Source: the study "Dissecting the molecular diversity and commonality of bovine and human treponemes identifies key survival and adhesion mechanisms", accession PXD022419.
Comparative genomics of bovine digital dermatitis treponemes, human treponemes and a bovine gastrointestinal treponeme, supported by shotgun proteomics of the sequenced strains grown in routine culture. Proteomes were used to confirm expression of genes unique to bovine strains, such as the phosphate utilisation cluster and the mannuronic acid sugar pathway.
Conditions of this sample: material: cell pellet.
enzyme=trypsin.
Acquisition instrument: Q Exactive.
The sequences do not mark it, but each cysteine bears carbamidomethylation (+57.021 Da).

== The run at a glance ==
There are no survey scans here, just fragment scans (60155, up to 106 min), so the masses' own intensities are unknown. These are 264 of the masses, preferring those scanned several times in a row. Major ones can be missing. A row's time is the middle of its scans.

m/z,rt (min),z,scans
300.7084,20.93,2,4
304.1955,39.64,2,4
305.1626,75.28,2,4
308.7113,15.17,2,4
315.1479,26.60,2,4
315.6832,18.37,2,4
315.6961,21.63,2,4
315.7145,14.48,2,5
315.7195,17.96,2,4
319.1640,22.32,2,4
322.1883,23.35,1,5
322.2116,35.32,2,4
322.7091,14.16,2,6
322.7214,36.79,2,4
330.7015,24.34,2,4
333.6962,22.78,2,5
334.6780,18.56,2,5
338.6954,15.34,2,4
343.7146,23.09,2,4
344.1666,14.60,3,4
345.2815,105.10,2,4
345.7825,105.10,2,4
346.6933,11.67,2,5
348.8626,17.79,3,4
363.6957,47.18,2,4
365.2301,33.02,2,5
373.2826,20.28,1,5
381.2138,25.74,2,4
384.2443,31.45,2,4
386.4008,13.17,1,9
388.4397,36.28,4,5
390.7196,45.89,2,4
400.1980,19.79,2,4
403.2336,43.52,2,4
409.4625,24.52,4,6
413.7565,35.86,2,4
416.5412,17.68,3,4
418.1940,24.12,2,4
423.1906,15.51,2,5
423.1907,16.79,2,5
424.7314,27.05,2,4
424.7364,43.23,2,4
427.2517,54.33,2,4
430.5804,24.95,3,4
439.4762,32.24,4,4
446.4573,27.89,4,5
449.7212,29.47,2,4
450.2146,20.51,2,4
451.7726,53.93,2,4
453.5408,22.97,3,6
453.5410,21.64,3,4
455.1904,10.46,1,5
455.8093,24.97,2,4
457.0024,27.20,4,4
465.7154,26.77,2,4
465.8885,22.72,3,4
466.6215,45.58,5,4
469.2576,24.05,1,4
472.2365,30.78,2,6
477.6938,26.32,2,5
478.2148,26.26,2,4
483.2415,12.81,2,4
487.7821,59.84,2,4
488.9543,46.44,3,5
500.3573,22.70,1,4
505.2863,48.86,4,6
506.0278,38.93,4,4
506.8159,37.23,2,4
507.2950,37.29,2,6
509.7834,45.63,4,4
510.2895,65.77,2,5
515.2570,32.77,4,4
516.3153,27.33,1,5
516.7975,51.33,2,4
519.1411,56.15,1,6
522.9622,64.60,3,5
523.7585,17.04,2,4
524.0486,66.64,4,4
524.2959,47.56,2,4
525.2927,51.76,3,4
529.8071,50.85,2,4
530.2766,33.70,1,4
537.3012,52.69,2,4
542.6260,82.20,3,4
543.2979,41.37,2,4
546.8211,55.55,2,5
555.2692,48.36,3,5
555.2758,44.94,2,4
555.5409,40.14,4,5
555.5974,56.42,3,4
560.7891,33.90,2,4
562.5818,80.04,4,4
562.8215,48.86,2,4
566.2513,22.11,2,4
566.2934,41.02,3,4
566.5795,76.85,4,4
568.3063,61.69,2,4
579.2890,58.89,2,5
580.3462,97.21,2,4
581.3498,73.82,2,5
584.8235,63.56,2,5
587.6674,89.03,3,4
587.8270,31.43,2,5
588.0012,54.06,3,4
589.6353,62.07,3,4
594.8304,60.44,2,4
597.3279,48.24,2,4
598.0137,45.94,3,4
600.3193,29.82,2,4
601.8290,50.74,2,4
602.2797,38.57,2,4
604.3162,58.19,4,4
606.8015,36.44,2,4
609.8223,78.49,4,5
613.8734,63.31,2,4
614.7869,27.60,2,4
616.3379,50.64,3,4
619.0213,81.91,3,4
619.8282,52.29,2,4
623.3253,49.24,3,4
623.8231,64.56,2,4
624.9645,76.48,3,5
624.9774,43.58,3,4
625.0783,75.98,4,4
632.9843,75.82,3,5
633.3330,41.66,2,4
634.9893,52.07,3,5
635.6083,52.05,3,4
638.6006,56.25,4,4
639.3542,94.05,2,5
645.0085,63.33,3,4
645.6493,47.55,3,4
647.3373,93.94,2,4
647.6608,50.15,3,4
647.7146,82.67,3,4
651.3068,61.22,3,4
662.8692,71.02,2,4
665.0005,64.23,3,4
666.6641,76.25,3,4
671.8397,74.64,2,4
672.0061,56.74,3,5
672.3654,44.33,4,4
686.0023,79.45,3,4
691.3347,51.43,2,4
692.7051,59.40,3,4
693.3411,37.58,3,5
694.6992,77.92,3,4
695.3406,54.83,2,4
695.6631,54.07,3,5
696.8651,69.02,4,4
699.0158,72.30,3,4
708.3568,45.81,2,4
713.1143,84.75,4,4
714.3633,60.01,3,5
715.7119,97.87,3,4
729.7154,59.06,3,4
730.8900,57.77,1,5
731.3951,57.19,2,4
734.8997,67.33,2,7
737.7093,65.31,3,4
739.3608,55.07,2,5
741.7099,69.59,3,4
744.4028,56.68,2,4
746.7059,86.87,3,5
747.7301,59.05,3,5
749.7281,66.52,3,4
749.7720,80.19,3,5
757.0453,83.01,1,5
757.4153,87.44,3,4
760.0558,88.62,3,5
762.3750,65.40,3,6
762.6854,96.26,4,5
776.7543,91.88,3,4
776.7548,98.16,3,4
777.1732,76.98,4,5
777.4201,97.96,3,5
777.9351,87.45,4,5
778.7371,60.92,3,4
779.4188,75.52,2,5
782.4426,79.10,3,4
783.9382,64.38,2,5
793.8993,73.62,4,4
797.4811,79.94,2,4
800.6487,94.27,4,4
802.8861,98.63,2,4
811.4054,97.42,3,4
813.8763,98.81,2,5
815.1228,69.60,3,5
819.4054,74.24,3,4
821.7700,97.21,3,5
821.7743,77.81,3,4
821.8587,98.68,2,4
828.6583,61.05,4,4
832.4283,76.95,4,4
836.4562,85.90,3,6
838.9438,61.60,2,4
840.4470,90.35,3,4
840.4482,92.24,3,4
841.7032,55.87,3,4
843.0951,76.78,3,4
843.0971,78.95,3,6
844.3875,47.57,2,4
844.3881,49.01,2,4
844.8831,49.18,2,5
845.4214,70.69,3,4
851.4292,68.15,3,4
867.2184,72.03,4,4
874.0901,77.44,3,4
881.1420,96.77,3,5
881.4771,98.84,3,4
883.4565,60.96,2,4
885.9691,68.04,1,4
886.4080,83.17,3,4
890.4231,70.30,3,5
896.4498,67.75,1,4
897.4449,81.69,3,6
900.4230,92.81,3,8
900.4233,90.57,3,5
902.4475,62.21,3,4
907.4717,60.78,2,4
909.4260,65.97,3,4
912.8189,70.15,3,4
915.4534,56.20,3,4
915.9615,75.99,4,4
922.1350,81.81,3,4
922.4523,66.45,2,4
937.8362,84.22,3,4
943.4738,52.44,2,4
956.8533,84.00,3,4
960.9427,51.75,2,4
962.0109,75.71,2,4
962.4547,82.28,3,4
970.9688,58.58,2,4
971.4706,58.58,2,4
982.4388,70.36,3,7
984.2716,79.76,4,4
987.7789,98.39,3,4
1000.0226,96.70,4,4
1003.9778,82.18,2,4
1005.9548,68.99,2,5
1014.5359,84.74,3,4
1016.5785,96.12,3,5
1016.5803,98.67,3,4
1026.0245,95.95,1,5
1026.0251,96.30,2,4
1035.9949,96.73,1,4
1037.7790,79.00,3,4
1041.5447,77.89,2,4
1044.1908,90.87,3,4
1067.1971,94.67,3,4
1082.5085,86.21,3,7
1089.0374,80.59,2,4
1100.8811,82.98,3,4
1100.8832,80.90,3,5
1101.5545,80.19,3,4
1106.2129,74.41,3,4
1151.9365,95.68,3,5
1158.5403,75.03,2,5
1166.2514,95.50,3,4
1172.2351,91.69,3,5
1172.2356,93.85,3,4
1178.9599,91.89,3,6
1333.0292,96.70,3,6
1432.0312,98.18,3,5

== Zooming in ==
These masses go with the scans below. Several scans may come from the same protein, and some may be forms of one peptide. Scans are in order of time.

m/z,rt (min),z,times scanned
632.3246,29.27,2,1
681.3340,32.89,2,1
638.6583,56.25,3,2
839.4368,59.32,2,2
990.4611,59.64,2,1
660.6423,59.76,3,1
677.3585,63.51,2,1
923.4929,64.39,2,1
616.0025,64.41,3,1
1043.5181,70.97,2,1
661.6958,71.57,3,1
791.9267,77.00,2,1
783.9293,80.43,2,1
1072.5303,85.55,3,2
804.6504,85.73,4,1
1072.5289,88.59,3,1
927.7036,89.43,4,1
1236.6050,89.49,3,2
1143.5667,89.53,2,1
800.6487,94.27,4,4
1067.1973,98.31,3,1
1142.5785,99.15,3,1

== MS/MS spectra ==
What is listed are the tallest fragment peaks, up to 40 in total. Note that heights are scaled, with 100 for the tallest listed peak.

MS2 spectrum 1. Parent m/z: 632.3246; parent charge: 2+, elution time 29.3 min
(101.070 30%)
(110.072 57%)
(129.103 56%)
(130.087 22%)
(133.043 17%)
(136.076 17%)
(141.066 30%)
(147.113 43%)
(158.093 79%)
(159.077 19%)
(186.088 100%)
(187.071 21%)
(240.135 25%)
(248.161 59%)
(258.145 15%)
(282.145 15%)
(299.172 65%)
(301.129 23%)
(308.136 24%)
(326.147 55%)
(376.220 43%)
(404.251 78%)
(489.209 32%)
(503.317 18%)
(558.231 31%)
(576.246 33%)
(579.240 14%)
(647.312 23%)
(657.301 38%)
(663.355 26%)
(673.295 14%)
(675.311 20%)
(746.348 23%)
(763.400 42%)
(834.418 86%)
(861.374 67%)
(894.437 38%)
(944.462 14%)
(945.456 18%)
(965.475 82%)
What each peak is:
186.088: b(2)
965.475: y(9)
158.093: a(2)
299.172: b(3)
129.103: y(1)-H2O
376.220: y(3)
147.113: y(1)
763.400: y(7)
894.437: y(8)
101.070: immonium Q
130.087: y(1)-NH3
258.145: y(2)-NH3
282.145: b(3)-NH3
Rank 1: NAIAMSNSVTQK (99%)

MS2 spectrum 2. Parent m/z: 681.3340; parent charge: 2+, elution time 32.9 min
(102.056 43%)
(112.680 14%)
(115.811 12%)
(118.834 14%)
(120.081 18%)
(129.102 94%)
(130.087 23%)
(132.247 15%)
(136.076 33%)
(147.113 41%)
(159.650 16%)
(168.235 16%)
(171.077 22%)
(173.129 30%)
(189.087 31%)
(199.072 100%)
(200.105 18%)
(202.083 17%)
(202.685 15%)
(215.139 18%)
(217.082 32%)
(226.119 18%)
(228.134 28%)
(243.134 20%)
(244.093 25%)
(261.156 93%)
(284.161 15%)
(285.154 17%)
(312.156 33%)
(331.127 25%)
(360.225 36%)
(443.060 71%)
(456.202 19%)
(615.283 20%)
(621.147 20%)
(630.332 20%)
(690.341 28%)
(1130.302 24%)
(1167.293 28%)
What each peak is:
199.072: b(2)-H2O
129.102: y(1)-H2O
261.156: y(2)
102.056: a(1)
147.113: y(1)
360.225: y(3)
312.156: b(3)-H2O
217.082: b(2)
189.087: a(2)
690.341: y(6)
331.127: int SNE
130.087: y(1)-NH3
Rank 1: ESIENVSNEVNK (90%)

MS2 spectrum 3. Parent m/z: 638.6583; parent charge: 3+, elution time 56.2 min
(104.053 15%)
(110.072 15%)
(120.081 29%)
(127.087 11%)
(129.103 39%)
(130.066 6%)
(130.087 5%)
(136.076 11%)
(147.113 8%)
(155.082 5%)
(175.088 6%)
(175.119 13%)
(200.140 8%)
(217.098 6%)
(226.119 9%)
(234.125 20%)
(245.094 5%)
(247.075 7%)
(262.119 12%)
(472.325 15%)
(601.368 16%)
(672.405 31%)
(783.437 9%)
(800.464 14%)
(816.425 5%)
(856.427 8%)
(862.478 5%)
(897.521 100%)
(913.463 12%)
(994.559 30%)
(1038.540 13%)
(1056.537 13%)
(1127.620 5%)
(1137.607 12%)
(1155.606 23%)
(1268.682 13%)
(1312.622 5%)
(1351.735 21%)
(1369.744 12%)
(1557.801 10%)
What each peak is:
129.103: y(1)-H2O
120.081: immonium F
234.125: a(2)
110.072: immonium H
104.053: immonium M
913.463: y(8)
262.119: b(2)
147.113: y(1)
245.094: b(2)-NH3
1312.622: y(12)
130.087: y(1)-NH3
Rank 1: NFNLIENGVHEANMAIK (90%)
Apparently also in the isolation window: LKDAYGAHVTVITMGPPQAEAILR/4 at m/z 638.60, with y(1) 175.119, y(4) 472.325, y(5) 601.368, y(6) 672.405, y(7) 800.464, b(8) 856.427, y(8) 897.521, b(13) 1369.744, b(15) 1557.801

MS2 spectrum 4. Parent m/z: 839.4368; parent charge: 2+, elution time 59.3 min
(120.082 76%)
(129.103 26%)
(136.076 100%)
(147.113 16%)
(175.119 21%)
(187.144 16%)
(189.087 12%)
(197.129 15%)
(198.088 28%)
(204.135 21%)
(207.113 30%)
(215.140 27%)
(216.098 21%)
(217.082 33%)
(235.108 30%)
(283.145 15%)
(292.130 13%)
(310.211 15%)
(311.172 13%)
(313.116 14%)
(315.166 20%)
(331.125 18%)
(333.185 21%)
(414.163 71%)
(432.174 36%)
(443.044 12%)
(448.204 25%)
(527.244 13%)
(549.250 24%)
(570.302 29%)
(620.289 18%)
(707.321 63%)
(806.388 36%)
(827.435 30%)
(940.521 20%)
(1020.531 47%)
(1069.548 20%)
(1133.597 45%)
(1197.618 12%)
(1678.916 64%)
What each peak is:
414.163: b(4)-H2O
707.321: y(7)
1020.531: y(10)
1133.597: y(11)
432.174: b(4)
806.388: y(8)
217.082: b(2)
198.088: int NT-H2O
215.140: int TI
129.103: y(1)-H2O
448.204: y(4)
549.250: y(5)
204.135: y(2)
216.098: int NT
315.166: y(3)-H2O
331.125: b(3)
620.289: y(6)
147.113: y(1)
187.144: int TI-CO
197.129: int TI-H2O
313.116: b(3)-H2O
527.244: b(5)-H2O
189.087: a(2)
Rank 1: TDNTIITLVSATDEGK (99%)

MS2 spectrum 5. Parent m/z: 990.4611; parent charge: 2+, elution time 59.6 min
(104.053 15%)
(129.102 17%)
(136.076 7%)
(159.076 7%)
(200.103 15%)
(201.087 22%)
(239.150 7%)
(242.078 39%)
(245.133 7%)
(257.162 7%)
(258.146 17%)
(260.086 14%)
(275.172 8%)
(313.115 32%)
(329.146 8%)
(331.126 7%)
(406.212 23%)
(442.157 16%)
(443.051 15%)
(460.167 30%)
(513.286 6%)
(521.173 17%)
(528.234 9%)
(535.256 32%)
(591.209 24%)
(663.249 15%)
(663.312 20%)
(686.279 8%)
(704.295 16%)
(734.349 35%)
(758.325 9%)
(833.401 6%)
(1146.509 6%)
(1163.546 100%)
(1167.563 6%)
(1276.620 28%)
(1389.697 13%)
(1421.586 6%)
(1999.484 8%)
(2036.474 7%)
What each peak is:
1163.546: y(11)
242.078: b(3)-H2O
734.349: y(6)
535.256: y(4)
313.115: b(4)-H2O
460.167: b(5)
1276.620: y(12)
591.209: b(6)
406.212: y(3)
201.087: int AE
663.312: y(5)
258.146: y(2)-NH3
129.102: y(1)-H2O
704.295: b(7)
442.157: b(5)-H2O
200.103: int AQ
104.053: immonium M
260.086: b(3)
1389.697: y(13)
275.172: y(2)
329.146: int AQE
686.279: b(7)-H2O
257.162: y(2)-H2O
245.133: int ML
159.076: int SA
331.126: b(4)
1146.509: y(11)-NH3
Rank 1: DGSAEMLIGGESVAQEMQK (99%)

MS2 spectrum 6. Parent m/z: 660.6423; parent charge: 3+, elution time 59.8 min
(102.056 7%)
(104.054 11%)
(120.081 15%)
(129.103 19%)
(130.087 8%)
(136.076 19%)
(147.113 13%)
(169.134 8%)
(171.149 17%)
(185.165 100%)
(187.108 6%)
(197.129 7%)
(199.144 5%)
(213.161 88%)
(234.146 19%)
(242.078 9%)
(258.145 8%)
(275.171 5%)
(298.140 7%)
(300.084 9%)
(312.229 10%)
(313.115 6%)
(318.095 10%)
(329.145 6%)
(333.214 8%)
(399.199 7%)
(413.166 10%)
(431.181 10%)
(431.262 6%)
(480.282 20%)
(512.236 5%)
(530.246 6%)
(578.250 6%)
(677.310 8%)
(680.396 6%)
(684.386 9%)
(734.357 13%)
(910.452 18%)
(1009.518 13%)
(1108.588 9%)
What each peak is:
129.103: y(1)-H2O
734.357: y(6)
147.113: y(1)
104.054: immonium M
242.078: b(3)-H2O
258.145: y(2)-NH3
130.087: y(1)-NH3
102.056: immonium E
313.115: b(4)-H2O
275.171: y(2)
Rank 1: DGSAEMLIGGESVAQEMQK (60%)
Apparently also in the isolation window: VLVVDDSIFVSK/2 at m/z 660.88, with b(2) 213.161, y(2) 234.146, b(3) 312.229, y(3) 333.214, y(4) 480.282, y(6) 680.396, y(8) 910.452, y(9) 1009.518, y(10) 1108.588

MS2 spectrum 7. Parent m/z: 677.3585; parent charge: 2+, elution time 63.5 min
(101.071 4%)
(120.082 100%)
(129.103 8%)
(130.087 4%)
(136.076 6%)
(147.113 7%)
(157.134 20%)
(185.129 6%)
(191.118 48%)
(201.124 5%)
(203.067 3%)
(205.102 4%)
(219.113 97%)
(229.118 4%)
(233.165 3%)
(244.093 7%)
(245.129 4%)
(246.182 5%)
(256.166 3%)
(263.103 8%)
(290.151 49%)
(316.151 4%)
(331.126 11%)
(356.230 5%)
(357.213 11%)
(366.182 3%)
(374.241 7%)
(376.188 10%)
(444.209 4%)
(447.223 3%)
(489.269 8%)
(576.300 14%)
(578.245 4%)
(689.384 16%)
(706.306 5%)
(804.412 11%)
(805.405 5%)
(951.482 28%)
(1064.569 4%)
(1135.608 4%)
What each peak is:
120.082: immonium F
219.113: b(2)
290.151: b(3)
191.118: a(2)
951.482: y(8)
157.134: int AI-CO
689.384: y(6)
576.300: y(5)
357.213: y(3)-NH3
804.412: y(7)
331.126: int SDQ
376.188: int IFD
263.103: int FD
129.103: y(1)-H2O
489.269: y(4)
147.113: y(1)
244.093: int DQ
374.241: y(3)
185.129: int AI
246.182: y(2)
201.124: int LS
356.230: y(3)-H2O
444.209: int LSDQ
101.071: immonium Q
130.087: y(1)-NH3
316.151: int DLS
1135.608: y(10)
229.118: int DL
1064.569: y(9)
203.067: int SD
447.223: int AIFD
256.166: int AAI
Rank 1: FAAIFDLSDQVK (99%)

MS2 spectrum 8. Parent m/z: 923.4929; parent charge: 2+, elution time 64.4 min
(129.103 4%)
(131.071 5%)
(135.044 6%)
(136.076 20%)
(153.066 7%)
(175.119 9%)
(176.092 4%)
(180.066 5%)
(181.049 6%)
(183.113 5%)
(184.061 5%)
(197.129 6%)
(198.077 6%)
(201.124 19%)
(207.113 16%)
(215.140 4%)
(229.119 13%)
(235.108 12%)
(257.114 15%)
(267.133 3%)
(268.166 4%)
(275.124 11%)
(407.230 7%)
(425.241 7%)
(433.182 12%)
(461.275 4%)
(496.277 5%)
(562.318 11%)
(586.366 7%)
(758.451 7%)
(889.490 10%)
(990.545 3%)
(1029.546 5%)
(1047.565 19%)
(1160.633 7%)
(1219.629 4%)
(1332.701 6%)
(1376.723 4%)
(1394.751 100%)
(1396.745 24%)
What each peak is:
201.124: a(2)
229.119: b(2)
562.318: y(5)
425.241: b(4)-H2O
1332.701: y(12)
496.277: b(5)-H2O
129.103: y(1)-H2O
1219.629: y(11)
461.275: y(4)
Rank 1: EVLTAIEDINSVTSQVK (90%)

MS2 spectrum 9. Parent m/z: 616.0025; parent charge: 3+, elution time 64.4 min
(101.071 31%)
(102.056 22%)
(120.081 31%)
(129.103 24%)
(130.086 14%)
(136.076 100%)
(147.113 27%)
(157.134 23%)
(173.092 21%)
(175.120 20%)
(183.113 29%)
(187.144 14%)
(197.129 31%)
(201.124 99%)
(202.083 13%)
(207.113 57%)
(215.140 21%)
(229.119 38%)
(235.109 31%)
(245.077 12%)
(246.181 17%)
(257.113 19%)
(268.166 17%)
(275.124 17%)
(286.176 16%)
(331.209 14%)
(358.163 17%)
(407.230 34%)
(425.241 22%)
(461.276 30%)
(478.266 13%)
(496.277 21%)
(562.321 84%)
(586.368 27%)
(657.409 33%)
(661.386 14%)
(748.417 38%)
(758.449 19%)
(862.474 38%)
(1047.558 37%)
The same neutral mass as scan 8, at another charge and at about the same time. The peaks in common include that scan's b(2), y(4) and y(5).
What each peak is:
201.124: a(2)
562.321: y(5)
862.474: y(8)
748.417: y(7)
229.119: b(2)
101.071: immonium Q
461.276: y(4)
147.113: y(1)
129.103: y(1)-H2O
102.056: a(1)
425.241: b(4)-H2O
496.277: b(5)-H2O
358.163: int IED
246.181: y(2)
268.166: int LTA-H2O
286.176: int LTA
661.386: y(6)
130.086: y(1)-NH3
Rank 1: EVLTAIEDINSVTSQVK (99%)

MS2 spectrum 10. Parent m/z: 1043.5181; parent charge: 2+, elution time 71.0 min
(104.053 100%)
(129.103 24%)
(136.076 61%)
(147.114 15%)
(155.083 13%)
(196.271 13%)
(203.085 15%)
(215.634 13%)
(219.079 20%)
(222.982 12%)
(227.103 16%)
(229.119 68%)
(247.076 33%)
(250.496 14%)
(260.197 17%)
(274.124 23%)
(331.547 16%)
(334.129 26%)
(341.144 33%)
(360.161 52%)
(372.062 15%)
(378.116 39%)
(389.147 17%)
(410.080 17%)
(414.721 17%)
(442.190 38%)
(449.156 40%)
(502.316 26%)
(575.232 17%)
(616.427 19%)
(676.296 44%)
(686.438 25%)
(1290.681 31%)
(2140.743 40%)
What each peak is:
104.053: immonium M
229.119: b(2)
136.076: immonium Y
360.161: b(3)
676.296: int PENTYA
449.156: int DMMA
378.116: int DMM
247.076: int DM
341.144: int PEN
1290.681: y(11)
334.129: int MMA
502.316: y(4)
686.438: y(6)
129.103: y(1)-H2O
274.124: int MAA
219.079: int DM-CO
260.197: y(2)
227.103: int PE
203.085: int MA
147.114: y(1)
Rank 1: IDMMAAYPENTYAIIELK (90%)

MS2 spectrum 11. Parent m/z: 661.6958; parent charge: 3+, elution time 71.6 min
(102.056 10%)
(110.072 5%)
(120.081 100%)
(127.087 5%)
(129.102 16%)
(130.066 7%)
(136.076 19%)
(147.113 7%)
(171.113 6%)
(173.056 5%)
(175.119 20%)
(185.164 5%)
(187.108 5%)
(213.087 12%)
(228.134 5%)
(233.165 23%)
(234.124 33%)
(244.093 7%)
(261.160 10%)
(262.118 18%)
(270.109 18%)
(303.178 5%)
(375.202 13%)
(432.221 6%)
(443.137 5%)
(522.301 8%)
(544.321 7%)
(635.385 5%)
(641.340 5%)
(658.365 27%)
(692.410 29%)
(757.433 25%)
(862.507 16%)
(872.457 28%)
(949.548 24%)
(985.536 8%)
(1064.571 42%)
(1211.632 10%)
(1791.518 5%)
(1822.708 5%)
What each peak is:
120.081: immonium F
234.124: a(2)
872.457: y(7)
658.365: y(5)
757.433: y(6)
233.165: int FI-CO
175.119: y(1)
270.109: int GPD
262.118: b(2)
375.202: b(3)
213.087: int PD
261.160: int FI
985.536: y(8)
544.321: y(4)
432.221: b(4)
171.113: int IG
228.134: int NL
303.178: y(2)
641.340: y(5)-NH3
Rank 1: NFIGILAGPDIDVNLQQR (99%)

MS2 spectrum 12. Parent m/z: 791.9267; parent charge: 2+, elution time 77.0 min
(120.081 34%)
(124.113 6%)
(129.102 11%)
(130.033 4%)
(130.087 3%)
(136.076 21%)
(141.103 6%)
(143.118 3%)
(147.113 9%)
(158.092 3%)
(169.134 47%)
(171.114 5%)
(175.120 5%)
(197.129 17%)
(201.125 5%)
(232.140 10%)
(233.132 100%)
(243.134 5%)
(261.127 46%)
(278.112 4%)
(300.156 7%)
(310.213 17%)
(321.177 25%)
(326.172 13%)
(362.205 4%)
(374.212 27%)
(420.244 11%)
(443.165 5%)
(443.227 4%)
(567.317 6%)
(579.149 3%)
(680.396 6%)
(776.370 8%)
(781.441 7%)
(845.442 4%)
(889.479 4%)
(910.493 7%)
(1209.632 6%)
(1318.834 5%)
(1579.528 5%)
What each peak is:
233.132: a(2)
261.127: b(2)
120.081: immonium F
374.212: b(3)
321.177: y(3)
310.213: b(3)-CH4SO
197.129: b(2)-CH4SO
129.102: y(1)-H2O
420.244: y(4)
147.113: y(1)
781.441: y(7)
300.156: int LGE
910.493: y(8)
1209.632: y(11)
680.396: y(6)
567.317: y(5)
171.114: int LG
243.134: int EI
362.205: int TLF
143.118: int LG-CO
130.087: y(1)-NH3
Rank 1: M[Oxidation]LLGEIETLFVSSK (99%)

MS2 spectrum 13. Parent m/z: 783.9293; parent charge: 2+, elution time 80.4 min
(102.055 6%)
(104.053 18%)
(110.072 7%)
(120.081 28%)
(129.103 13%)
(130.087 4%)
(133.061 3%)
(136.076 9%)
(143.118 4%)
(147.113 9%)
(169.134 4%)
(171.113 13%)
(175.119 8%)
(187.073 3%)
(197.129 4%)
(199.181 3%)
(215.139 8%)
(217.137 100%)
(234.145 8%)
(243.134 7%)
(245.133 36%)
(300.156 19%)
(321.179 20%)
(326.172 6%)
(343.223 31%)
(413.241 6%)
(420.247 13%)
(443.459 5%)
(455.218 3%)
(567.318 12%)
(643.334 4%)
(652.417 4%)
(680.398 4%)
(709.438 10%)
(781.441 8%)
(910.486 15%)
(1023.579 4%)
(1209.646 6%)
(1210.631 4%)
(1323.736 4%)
Against scan 12, the neutral mass is about 15.99 Da lighter. Recurring here: that scan's y(1), y(3), y(4), y(5), y(6), y(7), y(8) and y(11). Shifted by that mass: scan 12's b(2) to 245.133.
What each peak is:
217.137: a(2)
245.133: b(2)
120.081: immonium F
321.179: y(3)
300.156: int LGE
104.053: immonium M
910.486: y(8)
420.247: y(4)
171.113: int LG
129.103: y(1)-H2O
567.318: y(5)
147.113: y(1)
215.139: int TL
234.145: y(2)
781.441: y(7)
243.134: int EI
102.055: immonium E
413.241: int LLGE
1209.646: y(11)
197.129: int TL-H2O
680.398: y(6)
1023.579: y(9)
143.118: int LG-CO
130.087: y(1)-NH3
187.073: int GE
Rank 1: MLLGEIETLFVSSK (99%)

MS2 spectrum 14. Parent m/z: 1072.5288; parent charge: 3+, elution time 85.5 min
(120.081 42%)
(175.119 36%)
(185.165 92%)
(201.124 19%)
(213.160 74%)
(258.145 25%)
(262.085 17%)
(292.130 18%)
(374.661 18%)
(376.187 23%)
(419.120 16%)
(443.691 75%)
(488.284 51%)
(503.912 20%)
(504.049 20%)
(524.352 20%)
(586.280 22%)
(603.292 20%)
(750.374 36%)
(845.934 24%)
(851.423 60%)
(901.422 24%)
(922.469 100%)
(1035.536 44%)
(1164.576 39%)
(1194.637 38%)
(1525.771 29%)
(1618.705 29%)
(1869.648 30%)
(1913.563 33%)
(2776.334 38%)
What each peak is:
922.469: y(8)
185.165: a(2)
213.160: b(2)
851.423: y(7)
488.284: y(4)
1035.536: b(10)
120.081: immonium F
1164.576: y(10)
750.374: y(6)
175.119: y(1)
258.145: int TGV
376.187: int IFD
586.280: y(5)-NH3
201.124: int VT
262.085: int M[Oxidation]N
Rank 1: VIFDMTGVTALNIASAM[Oxidation]NGEELATFDELAR (50%); else VIFDM[Oxidation]TGVTALNIASAMNGEELATFDELAR (40%)

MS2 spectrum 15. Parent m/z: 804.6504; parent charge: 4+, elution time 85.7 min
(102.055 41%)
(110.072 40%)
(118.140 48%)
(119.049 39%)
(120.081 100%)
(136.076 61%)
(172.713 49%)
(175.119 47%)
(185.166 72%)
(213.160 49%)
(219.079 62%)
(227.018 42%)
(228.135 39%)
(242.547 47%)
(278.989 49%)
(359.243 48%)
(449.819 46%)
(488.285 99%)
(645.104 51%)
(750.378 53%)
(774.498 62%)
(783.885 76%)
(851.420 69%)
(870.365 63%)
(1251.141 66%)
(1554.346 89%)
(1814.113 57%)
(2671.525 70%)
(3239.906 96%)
What each peak is:
120.081: immonium F
488.285: y(4)
185.166: a(2)
851.420: y(7)
750.378: y(6)
213.160: b(2)
359.243: y(3)
175.119: y(1)
102.055: immonium E
Rank 1: VIFDM[Oxidation]TGVTALNIASAMNGEELATFDELAR (30%); else VIFDMTGVTALNIASAM[Oxidation]NGEELATFDELAR (30%)

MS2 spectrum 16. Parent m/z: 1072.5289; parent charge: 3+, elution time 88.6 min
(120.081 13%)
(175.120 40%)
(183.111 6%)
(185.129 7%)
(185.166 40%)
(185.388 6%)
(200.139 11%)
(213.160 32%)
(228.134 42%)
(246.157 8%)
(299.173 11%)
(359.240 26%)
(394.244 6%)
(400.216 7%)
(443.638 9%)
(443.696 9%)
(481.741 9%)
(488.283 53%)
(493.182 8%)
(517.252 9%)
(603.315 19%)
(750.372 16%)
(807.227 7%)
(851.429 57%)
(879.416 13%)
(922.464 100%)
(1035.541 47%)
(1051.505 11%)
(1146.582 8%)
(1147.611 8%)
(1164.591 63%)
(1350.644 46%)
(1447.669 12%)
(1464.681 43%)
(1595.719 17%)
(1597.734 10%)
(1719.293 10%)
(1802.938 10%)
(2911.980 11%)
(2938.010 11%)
What each peak is:
922.464: y(8)
1164.591: b(11)
851.429: y(7)
488.283: y(4)
1035.541: y(9)
1350.644: y(12)
1464.681: y(13)
228.134: int LN
175.120: y(1)
185.166: a(2)
213.160: b(2)
359.240: y(3)
603.315: y(5)
1595.719: y(14)
750.372: y(6)
879.416: b(8)
120.081: immonium F
1447.669: y(13)-NH3
1051.505: b(10)
200.139: int LN-CO
299.173: int ALN
246.157: y(2)
1146.582: b(11)-H2O
400.216: int TALN
185.129: int AL
Rank 1: VIFDM[Oxidation]TGVTALNIASAMNGEELATFDELAR (99%)

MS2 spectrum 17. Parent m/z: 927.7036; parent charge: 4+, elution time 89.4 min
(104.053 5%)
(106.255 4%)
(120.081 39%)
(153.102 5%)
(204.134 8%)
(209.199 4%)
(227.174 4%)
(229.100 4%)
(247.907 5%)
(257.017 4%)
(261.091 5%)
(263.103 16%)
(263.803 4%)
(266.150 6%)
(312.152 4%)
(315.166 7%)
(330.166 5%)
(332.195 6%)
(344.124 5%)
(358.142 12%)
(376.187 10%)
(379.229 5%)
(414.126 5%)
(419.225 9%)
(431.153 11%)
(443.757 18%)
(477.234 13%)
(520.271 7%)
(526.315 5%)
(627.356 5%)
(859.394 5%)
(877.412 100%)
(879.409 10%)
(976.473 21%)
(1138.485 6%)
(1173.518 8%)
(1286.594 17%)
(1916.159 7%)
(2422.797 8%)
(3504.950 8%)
What each peak is:
877.412: y(8)
120.081: immonium F
976.473: y(9)
263.103: b(2)
477.234: b(4)
358.142: int PME
431.153: int SNND
376.187: b(3)
419.225: y(4)
204.134: y(2)
520.271: y(5)
315.166: y(3)-NH3
266.150: int PPA
332.195: y(3)
330.166: int DLT
261.091: int ME
859.394: y(8)-H2O
104.053: immonium M
229.100: int PM
227.174: int LI
Rank 1: FDLTPPALFTGDNMEISNNDIEALIVPMETSQGK (90%)

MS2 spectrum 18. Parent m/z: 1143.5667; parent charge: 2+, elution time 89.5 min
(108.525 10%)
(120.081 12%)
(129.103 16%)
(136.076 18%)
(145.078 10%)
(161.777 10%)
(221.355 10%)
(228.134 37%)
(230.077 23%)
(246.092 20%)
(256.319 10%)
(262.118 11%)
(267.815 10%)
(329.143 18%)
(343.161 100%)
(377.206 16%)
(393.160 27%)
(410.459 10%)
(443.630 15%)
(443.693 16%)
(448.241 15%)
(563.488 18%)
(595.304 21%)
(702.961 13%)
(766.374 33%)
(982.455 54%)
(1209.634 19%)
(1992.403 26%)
What each peak is:
343.161: b(3)
982.455: y(9)
228.134: b(2)
766.374: y(7)
393.160: int MNF
230.077: int ND
595.304: y(5)
246.092: int MN
377.206: y(3)
129.103: y(1)-H2O
448.241: y(4)
120.081: immonium F
262.118: int NF
Rank 1: INDVMNFMLLLSEGNFATEK (90%)

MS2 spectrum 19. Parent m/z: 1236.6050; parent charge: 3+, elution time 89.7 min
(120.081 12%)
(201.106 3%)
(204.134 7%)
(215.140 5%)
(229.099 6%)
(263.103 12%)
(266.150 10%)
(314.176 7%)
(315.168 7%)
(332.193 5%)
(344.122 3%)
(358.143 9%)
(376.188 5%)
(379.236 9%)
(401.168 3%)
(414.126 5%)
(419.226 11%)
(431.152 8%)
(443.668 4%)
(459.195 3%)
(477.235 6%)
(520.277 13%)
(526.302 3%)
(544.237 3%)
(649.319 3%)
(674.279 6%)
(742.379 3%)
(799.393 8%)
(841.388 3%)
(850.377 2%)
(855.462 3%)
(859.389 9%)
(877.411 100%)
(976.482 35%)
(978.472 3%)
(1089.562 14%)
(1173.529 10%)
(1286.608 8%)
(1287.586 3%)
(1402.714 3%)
Same neutral mass as scan 17, in a different charge state and at about the same time. The peaks in common include that scan's b(3), b(4), y(2), y(3), y(4), y(5), y(8) and y(9).
What each peak is:
877.411: y(8)
976.482: y(9)
1089.562: y(10)
520.277: y(5)
120.081: immonium F
263.103: b(2)
419.226: y(4)
266.150: int PPA
358.143: int PME
379.236: int PPAL
431.152: int SNND
315.168: y(3)-NH3
204.134: y(2)
477.235: b(4)
674.279: int PMETSQ
229.099: int PM
332.193: y(3)
215.140: int LT
376.188: b(3)
459.195: int PMET
201.106: int PM-CO
526.302: int PPALF
742.379: b(7)
855.462: b(8)
649.319: y(6)
344.122: int NND
Rank 1: FDLTPPALFTGDNMEISNNDIEALIVPMETSQGK (90%)

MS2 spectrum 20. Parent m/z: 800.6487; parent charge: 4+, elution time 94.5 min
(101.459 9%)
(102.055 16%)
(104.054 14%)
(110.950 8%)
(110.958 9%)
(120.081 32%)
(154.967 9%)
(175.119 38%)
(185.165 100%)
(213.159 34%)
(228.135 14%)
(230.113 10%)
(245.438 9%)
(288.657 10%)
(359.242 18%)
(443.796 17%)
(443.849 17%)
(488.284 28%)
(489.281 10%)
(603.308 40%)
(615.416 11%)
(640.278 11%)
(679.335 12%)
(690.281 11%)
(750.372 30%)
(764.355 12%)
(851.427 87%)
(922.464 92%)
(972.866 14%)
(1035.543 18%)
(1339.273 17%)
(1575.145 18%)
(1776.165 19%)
Relative to scan 16, this peptide measures about 16.00 Da lighter. The peaks in common include scan 16's y(1), y(3), y(4), y(5), y(6), y(7), y(8) and y(9).
What each peak is:
185.165: a(2)
922.464: y(8)
851.427: y(7)
603.308: y(5)
175.119: y(1)
213.159: b(2)
120.081: immonium F
750.372: y(6)
488.284: y(4)
359.242: y(3)
1035.543: y(9)
102.055: immonium E
104.054: immonium M
228.135: int LN
764.355: b(7)
230.113: int ASA
Rank 1: VIFDMTGVTALNIASAMNGEELATFDELAR (90%)

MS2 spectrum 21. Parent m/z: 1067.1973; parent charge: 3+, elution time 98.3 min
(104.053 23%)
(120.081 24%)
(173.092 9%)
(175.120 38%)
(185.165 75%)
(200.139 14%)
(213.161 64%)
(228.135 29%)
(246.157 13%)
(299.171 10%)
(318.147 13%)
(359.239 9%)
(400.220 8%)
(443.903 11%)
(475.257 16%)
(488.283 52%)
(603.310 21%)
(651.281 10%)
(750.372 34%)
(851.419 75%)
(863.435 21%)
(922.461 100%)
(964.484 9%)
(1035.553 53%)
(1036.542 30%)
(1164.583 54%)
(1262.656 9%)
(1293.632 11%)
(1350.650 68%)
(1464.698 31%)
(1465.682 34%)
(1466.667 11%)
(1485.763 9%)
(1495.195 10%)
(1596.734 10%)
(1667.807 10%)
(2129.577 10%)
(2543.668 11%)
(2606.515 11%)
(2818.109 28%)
Same neutral mass as scan 20, at another charge, but 4 min later. Recurring here: that scan's y(1), y(3), y(4), y(5), y(6), y(7), y(8) and y(9).
What each peak is:
922.461: y(8)
185.165: a(2)
851.419: y(7)
1350.650: y(12)
213.161: b(2)
1164.583: y(10)
1035.553: y(9)
488.283: y(4)
175.120: y(1)
750.372: y(6)
1464.698: y(13)
228.135: int LN
120.081: immonium F
104.053: immonium M
863.435: b(8)
603.310: y(5)
475.257: b(4)
200.139: int LN-CO
246.157: y(2)
1293.632: y(11)
299.171: int ALN
1262.656: b(12)
173.092: int TA
964.484: b(9)
359.239: y(3)
400.220: int TALN
Rank 1: VIFDMTGVTALNIASAMNGEELATFDELAR (99%)

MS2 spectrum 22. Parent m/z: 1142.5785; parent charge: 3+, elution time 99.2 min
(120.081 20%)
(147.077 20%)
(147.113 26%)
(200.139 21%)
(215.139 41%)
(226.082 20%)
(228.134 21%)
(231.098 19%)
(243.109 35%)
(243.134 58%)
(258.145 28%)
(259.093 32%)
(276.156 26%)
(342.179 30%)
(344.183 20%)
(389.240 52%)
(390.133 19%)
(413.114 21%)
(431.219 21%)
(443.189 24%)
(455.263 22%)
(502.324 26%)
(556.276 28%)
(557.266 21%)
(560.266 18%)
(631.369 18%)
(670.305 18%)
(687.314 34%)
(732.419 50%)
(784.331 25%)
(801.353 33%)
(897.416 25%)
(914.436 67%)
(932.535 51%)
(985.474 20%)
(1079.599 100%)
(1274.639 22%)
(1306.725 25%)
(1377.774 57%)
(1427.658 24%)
What each peak is:
1079.599: y(9)
914.436: b(8)
243.134: b(2)
1377.774: y(12)
389.240: y(3)
932.535: y(8)
732.419: y(6)
215.139: a(2)
243.109: int NQ
687.314: b(6)
801.353: b(7)
259.093: int EQ[Deamidated]
556.276: b(5)
258.145: y(2)-H2O
147.113: y(1)
502.324: y(4)
276.156: y(2)
784.331: b(7)-NH3
897.416: b(8)-NH3
1306.725: y(11)
443.189: int ENQA
1427.658: b(14)-H2O
200.139: int NI-CO
228.134: int NI
985.474: b(9)
344.183: int ITE
120.081: immonium F
231.098: int TE
390.133: int EQ[Deamidated]M
631.369: y(5)
Rank 1: IENQAMNIAQSSSAIEQ[Deamidated]MVANIFSITEILEK with an M+2 precursor (65%); else IENQAMNIAQSSSAIEQMVANIFSITEILEK with an M+3 precursor (15%); else IENQAMNIAQ[Deamidated]SSSAIEQMVANIFSITEILEK with an M+2 precursor (5%)

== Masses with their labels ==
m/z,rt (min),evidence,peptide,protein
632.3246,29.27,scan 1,NAIAMSNSVTQK,Methyl-accepting chemotaxis protein signaling domain protein (A0A0B7GRK5)
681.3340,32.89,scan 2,ESIENVSNEVNK,Methyl-accepting chemotaxis protein signaling domain protein (A0A0B7GRK5)
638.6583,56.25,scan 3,NFNLIENGVHEANMAIK,Methyl-accepting chemotaxis protein signaling domain protein (A0A0B7GRK5)
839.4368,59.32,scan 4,TDNTIITLVSATDEGK,Methyl-accepting chemotaxis protein signaling domain protein (A0A0B7GRK5)
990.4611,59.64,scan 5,DGSAEMLIGGESVAQEMQK,Methyl-accepting chemotaxis protein signaling domain protein (A0A0B7GRK5)
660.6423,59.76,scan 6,DGSAEMLIGGESVAQEMQK (uncertain),"Methyl-accepting chemotaxis protein signaling domain protein (A0A0B7GRK5), if the peptide is right"
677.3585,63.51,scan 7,FAAIFDLSDQVK,Methyl-accepting chemotaxis protein signaling domain protein (A0A0B7GRK5)
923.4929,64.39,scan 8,EVLTAIEDINSVTSQVK,Methyl-accepting chemotaxis protein signaling domain protein (A0A0B7GRK5)
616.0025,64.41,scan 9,EVLTAIEDINSVTSQVK,Methyl-accepting chemotaxis protein signaling domain protein (A0A0B7GRK5)
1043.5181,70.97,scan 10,IDMMAAYPENTYAIIELK,Uncharacterized protein (A0A0B7GU93)
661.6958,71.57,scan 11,NFIGILAGPDIDVNLQQR,Uncharacterized protein (A0A0B7GU93)
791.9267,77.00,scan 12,M[Oxidation]LLGEIETLFVSSK,Methyl-accepting chemotaxis protein signaling domain protein (A0A0B7GRK5)
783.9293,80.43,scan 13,MLLGEIETLFVSSK,Methyl-accepting chemotaxis protein signaling domain protein (A0A0B7GRK5)
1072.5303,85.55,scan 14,VIFDMTGVTALNIASAM[Oxidation]NGEELATFDELAR (site uncertain),cheX
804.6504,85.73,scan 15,VIFDM[Oxidation]TGVTALNIASAMNGEELATFDELAR (only a guess),"cheX, if the peptide is right"
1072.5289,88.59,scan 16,VIFDM[Oxidation]TGVTALNIASAMNGEELATFDELAR,cheX
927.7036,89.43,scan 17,FDLTPPALFTGDNMEISNNDIEALIVPMETSQGK,cheX
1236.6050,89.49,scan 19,FDLTPPALFTGDNMEISNNDIEALIVPMETSQGK,cheX
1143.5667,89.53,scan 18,INDVMNFMLLLSEGNFATEK,Methyl-accepting chemotaxis protein signaling domain protein (A0A0B7GRK5)
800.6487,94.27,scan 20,VIFDMTGVTALNIASAMNGEELATFDELAR,cheX
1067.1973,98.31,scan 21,VIFDMTGVTALNIASAMNGEELATFDELAR,cheX
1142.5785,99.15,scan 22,IENQAMNIAQSSSAIEQ[Deamidated]MVANIFSITEILEK with an M+2 precursor (uncertain),Methyl-accepting chemotaxis protein signaling domain protein (A0A0B7GRK5)

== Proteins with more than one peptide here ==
- Scans 1, 2, 3, 4, 5, 7, 8, 9, 12, 13, 18 and 22: 10 peptides of Methyl-accepting chemotaxis protein signaling domain protein (TPHV1_140011, A0A0B7GRK5, Treponema phagedenis). These scans cover residues 82-98, 242-261, 358-416, 486-499, 505-516, 535-570 and 608-619 of its 628 residues. Scan 6 may belong here too.
- Scans 10 and 11: 2 peptides of Uncharacterized protein (TPHV1_260032, A0A0B7GU93, Treponema phagedenis). These scans cover residues 60-77 and 117-134 of its 294 residues.
- Scans 14, 16, 17, 19, 20 and 21: 2 peptides of Chemotaxis protein CheX (cheX, A0A0B7GUY3, Treponema phagedenis). These scans cover residues 56-85 and 110-143 of its 154 residues. Scan 15 may belong here too.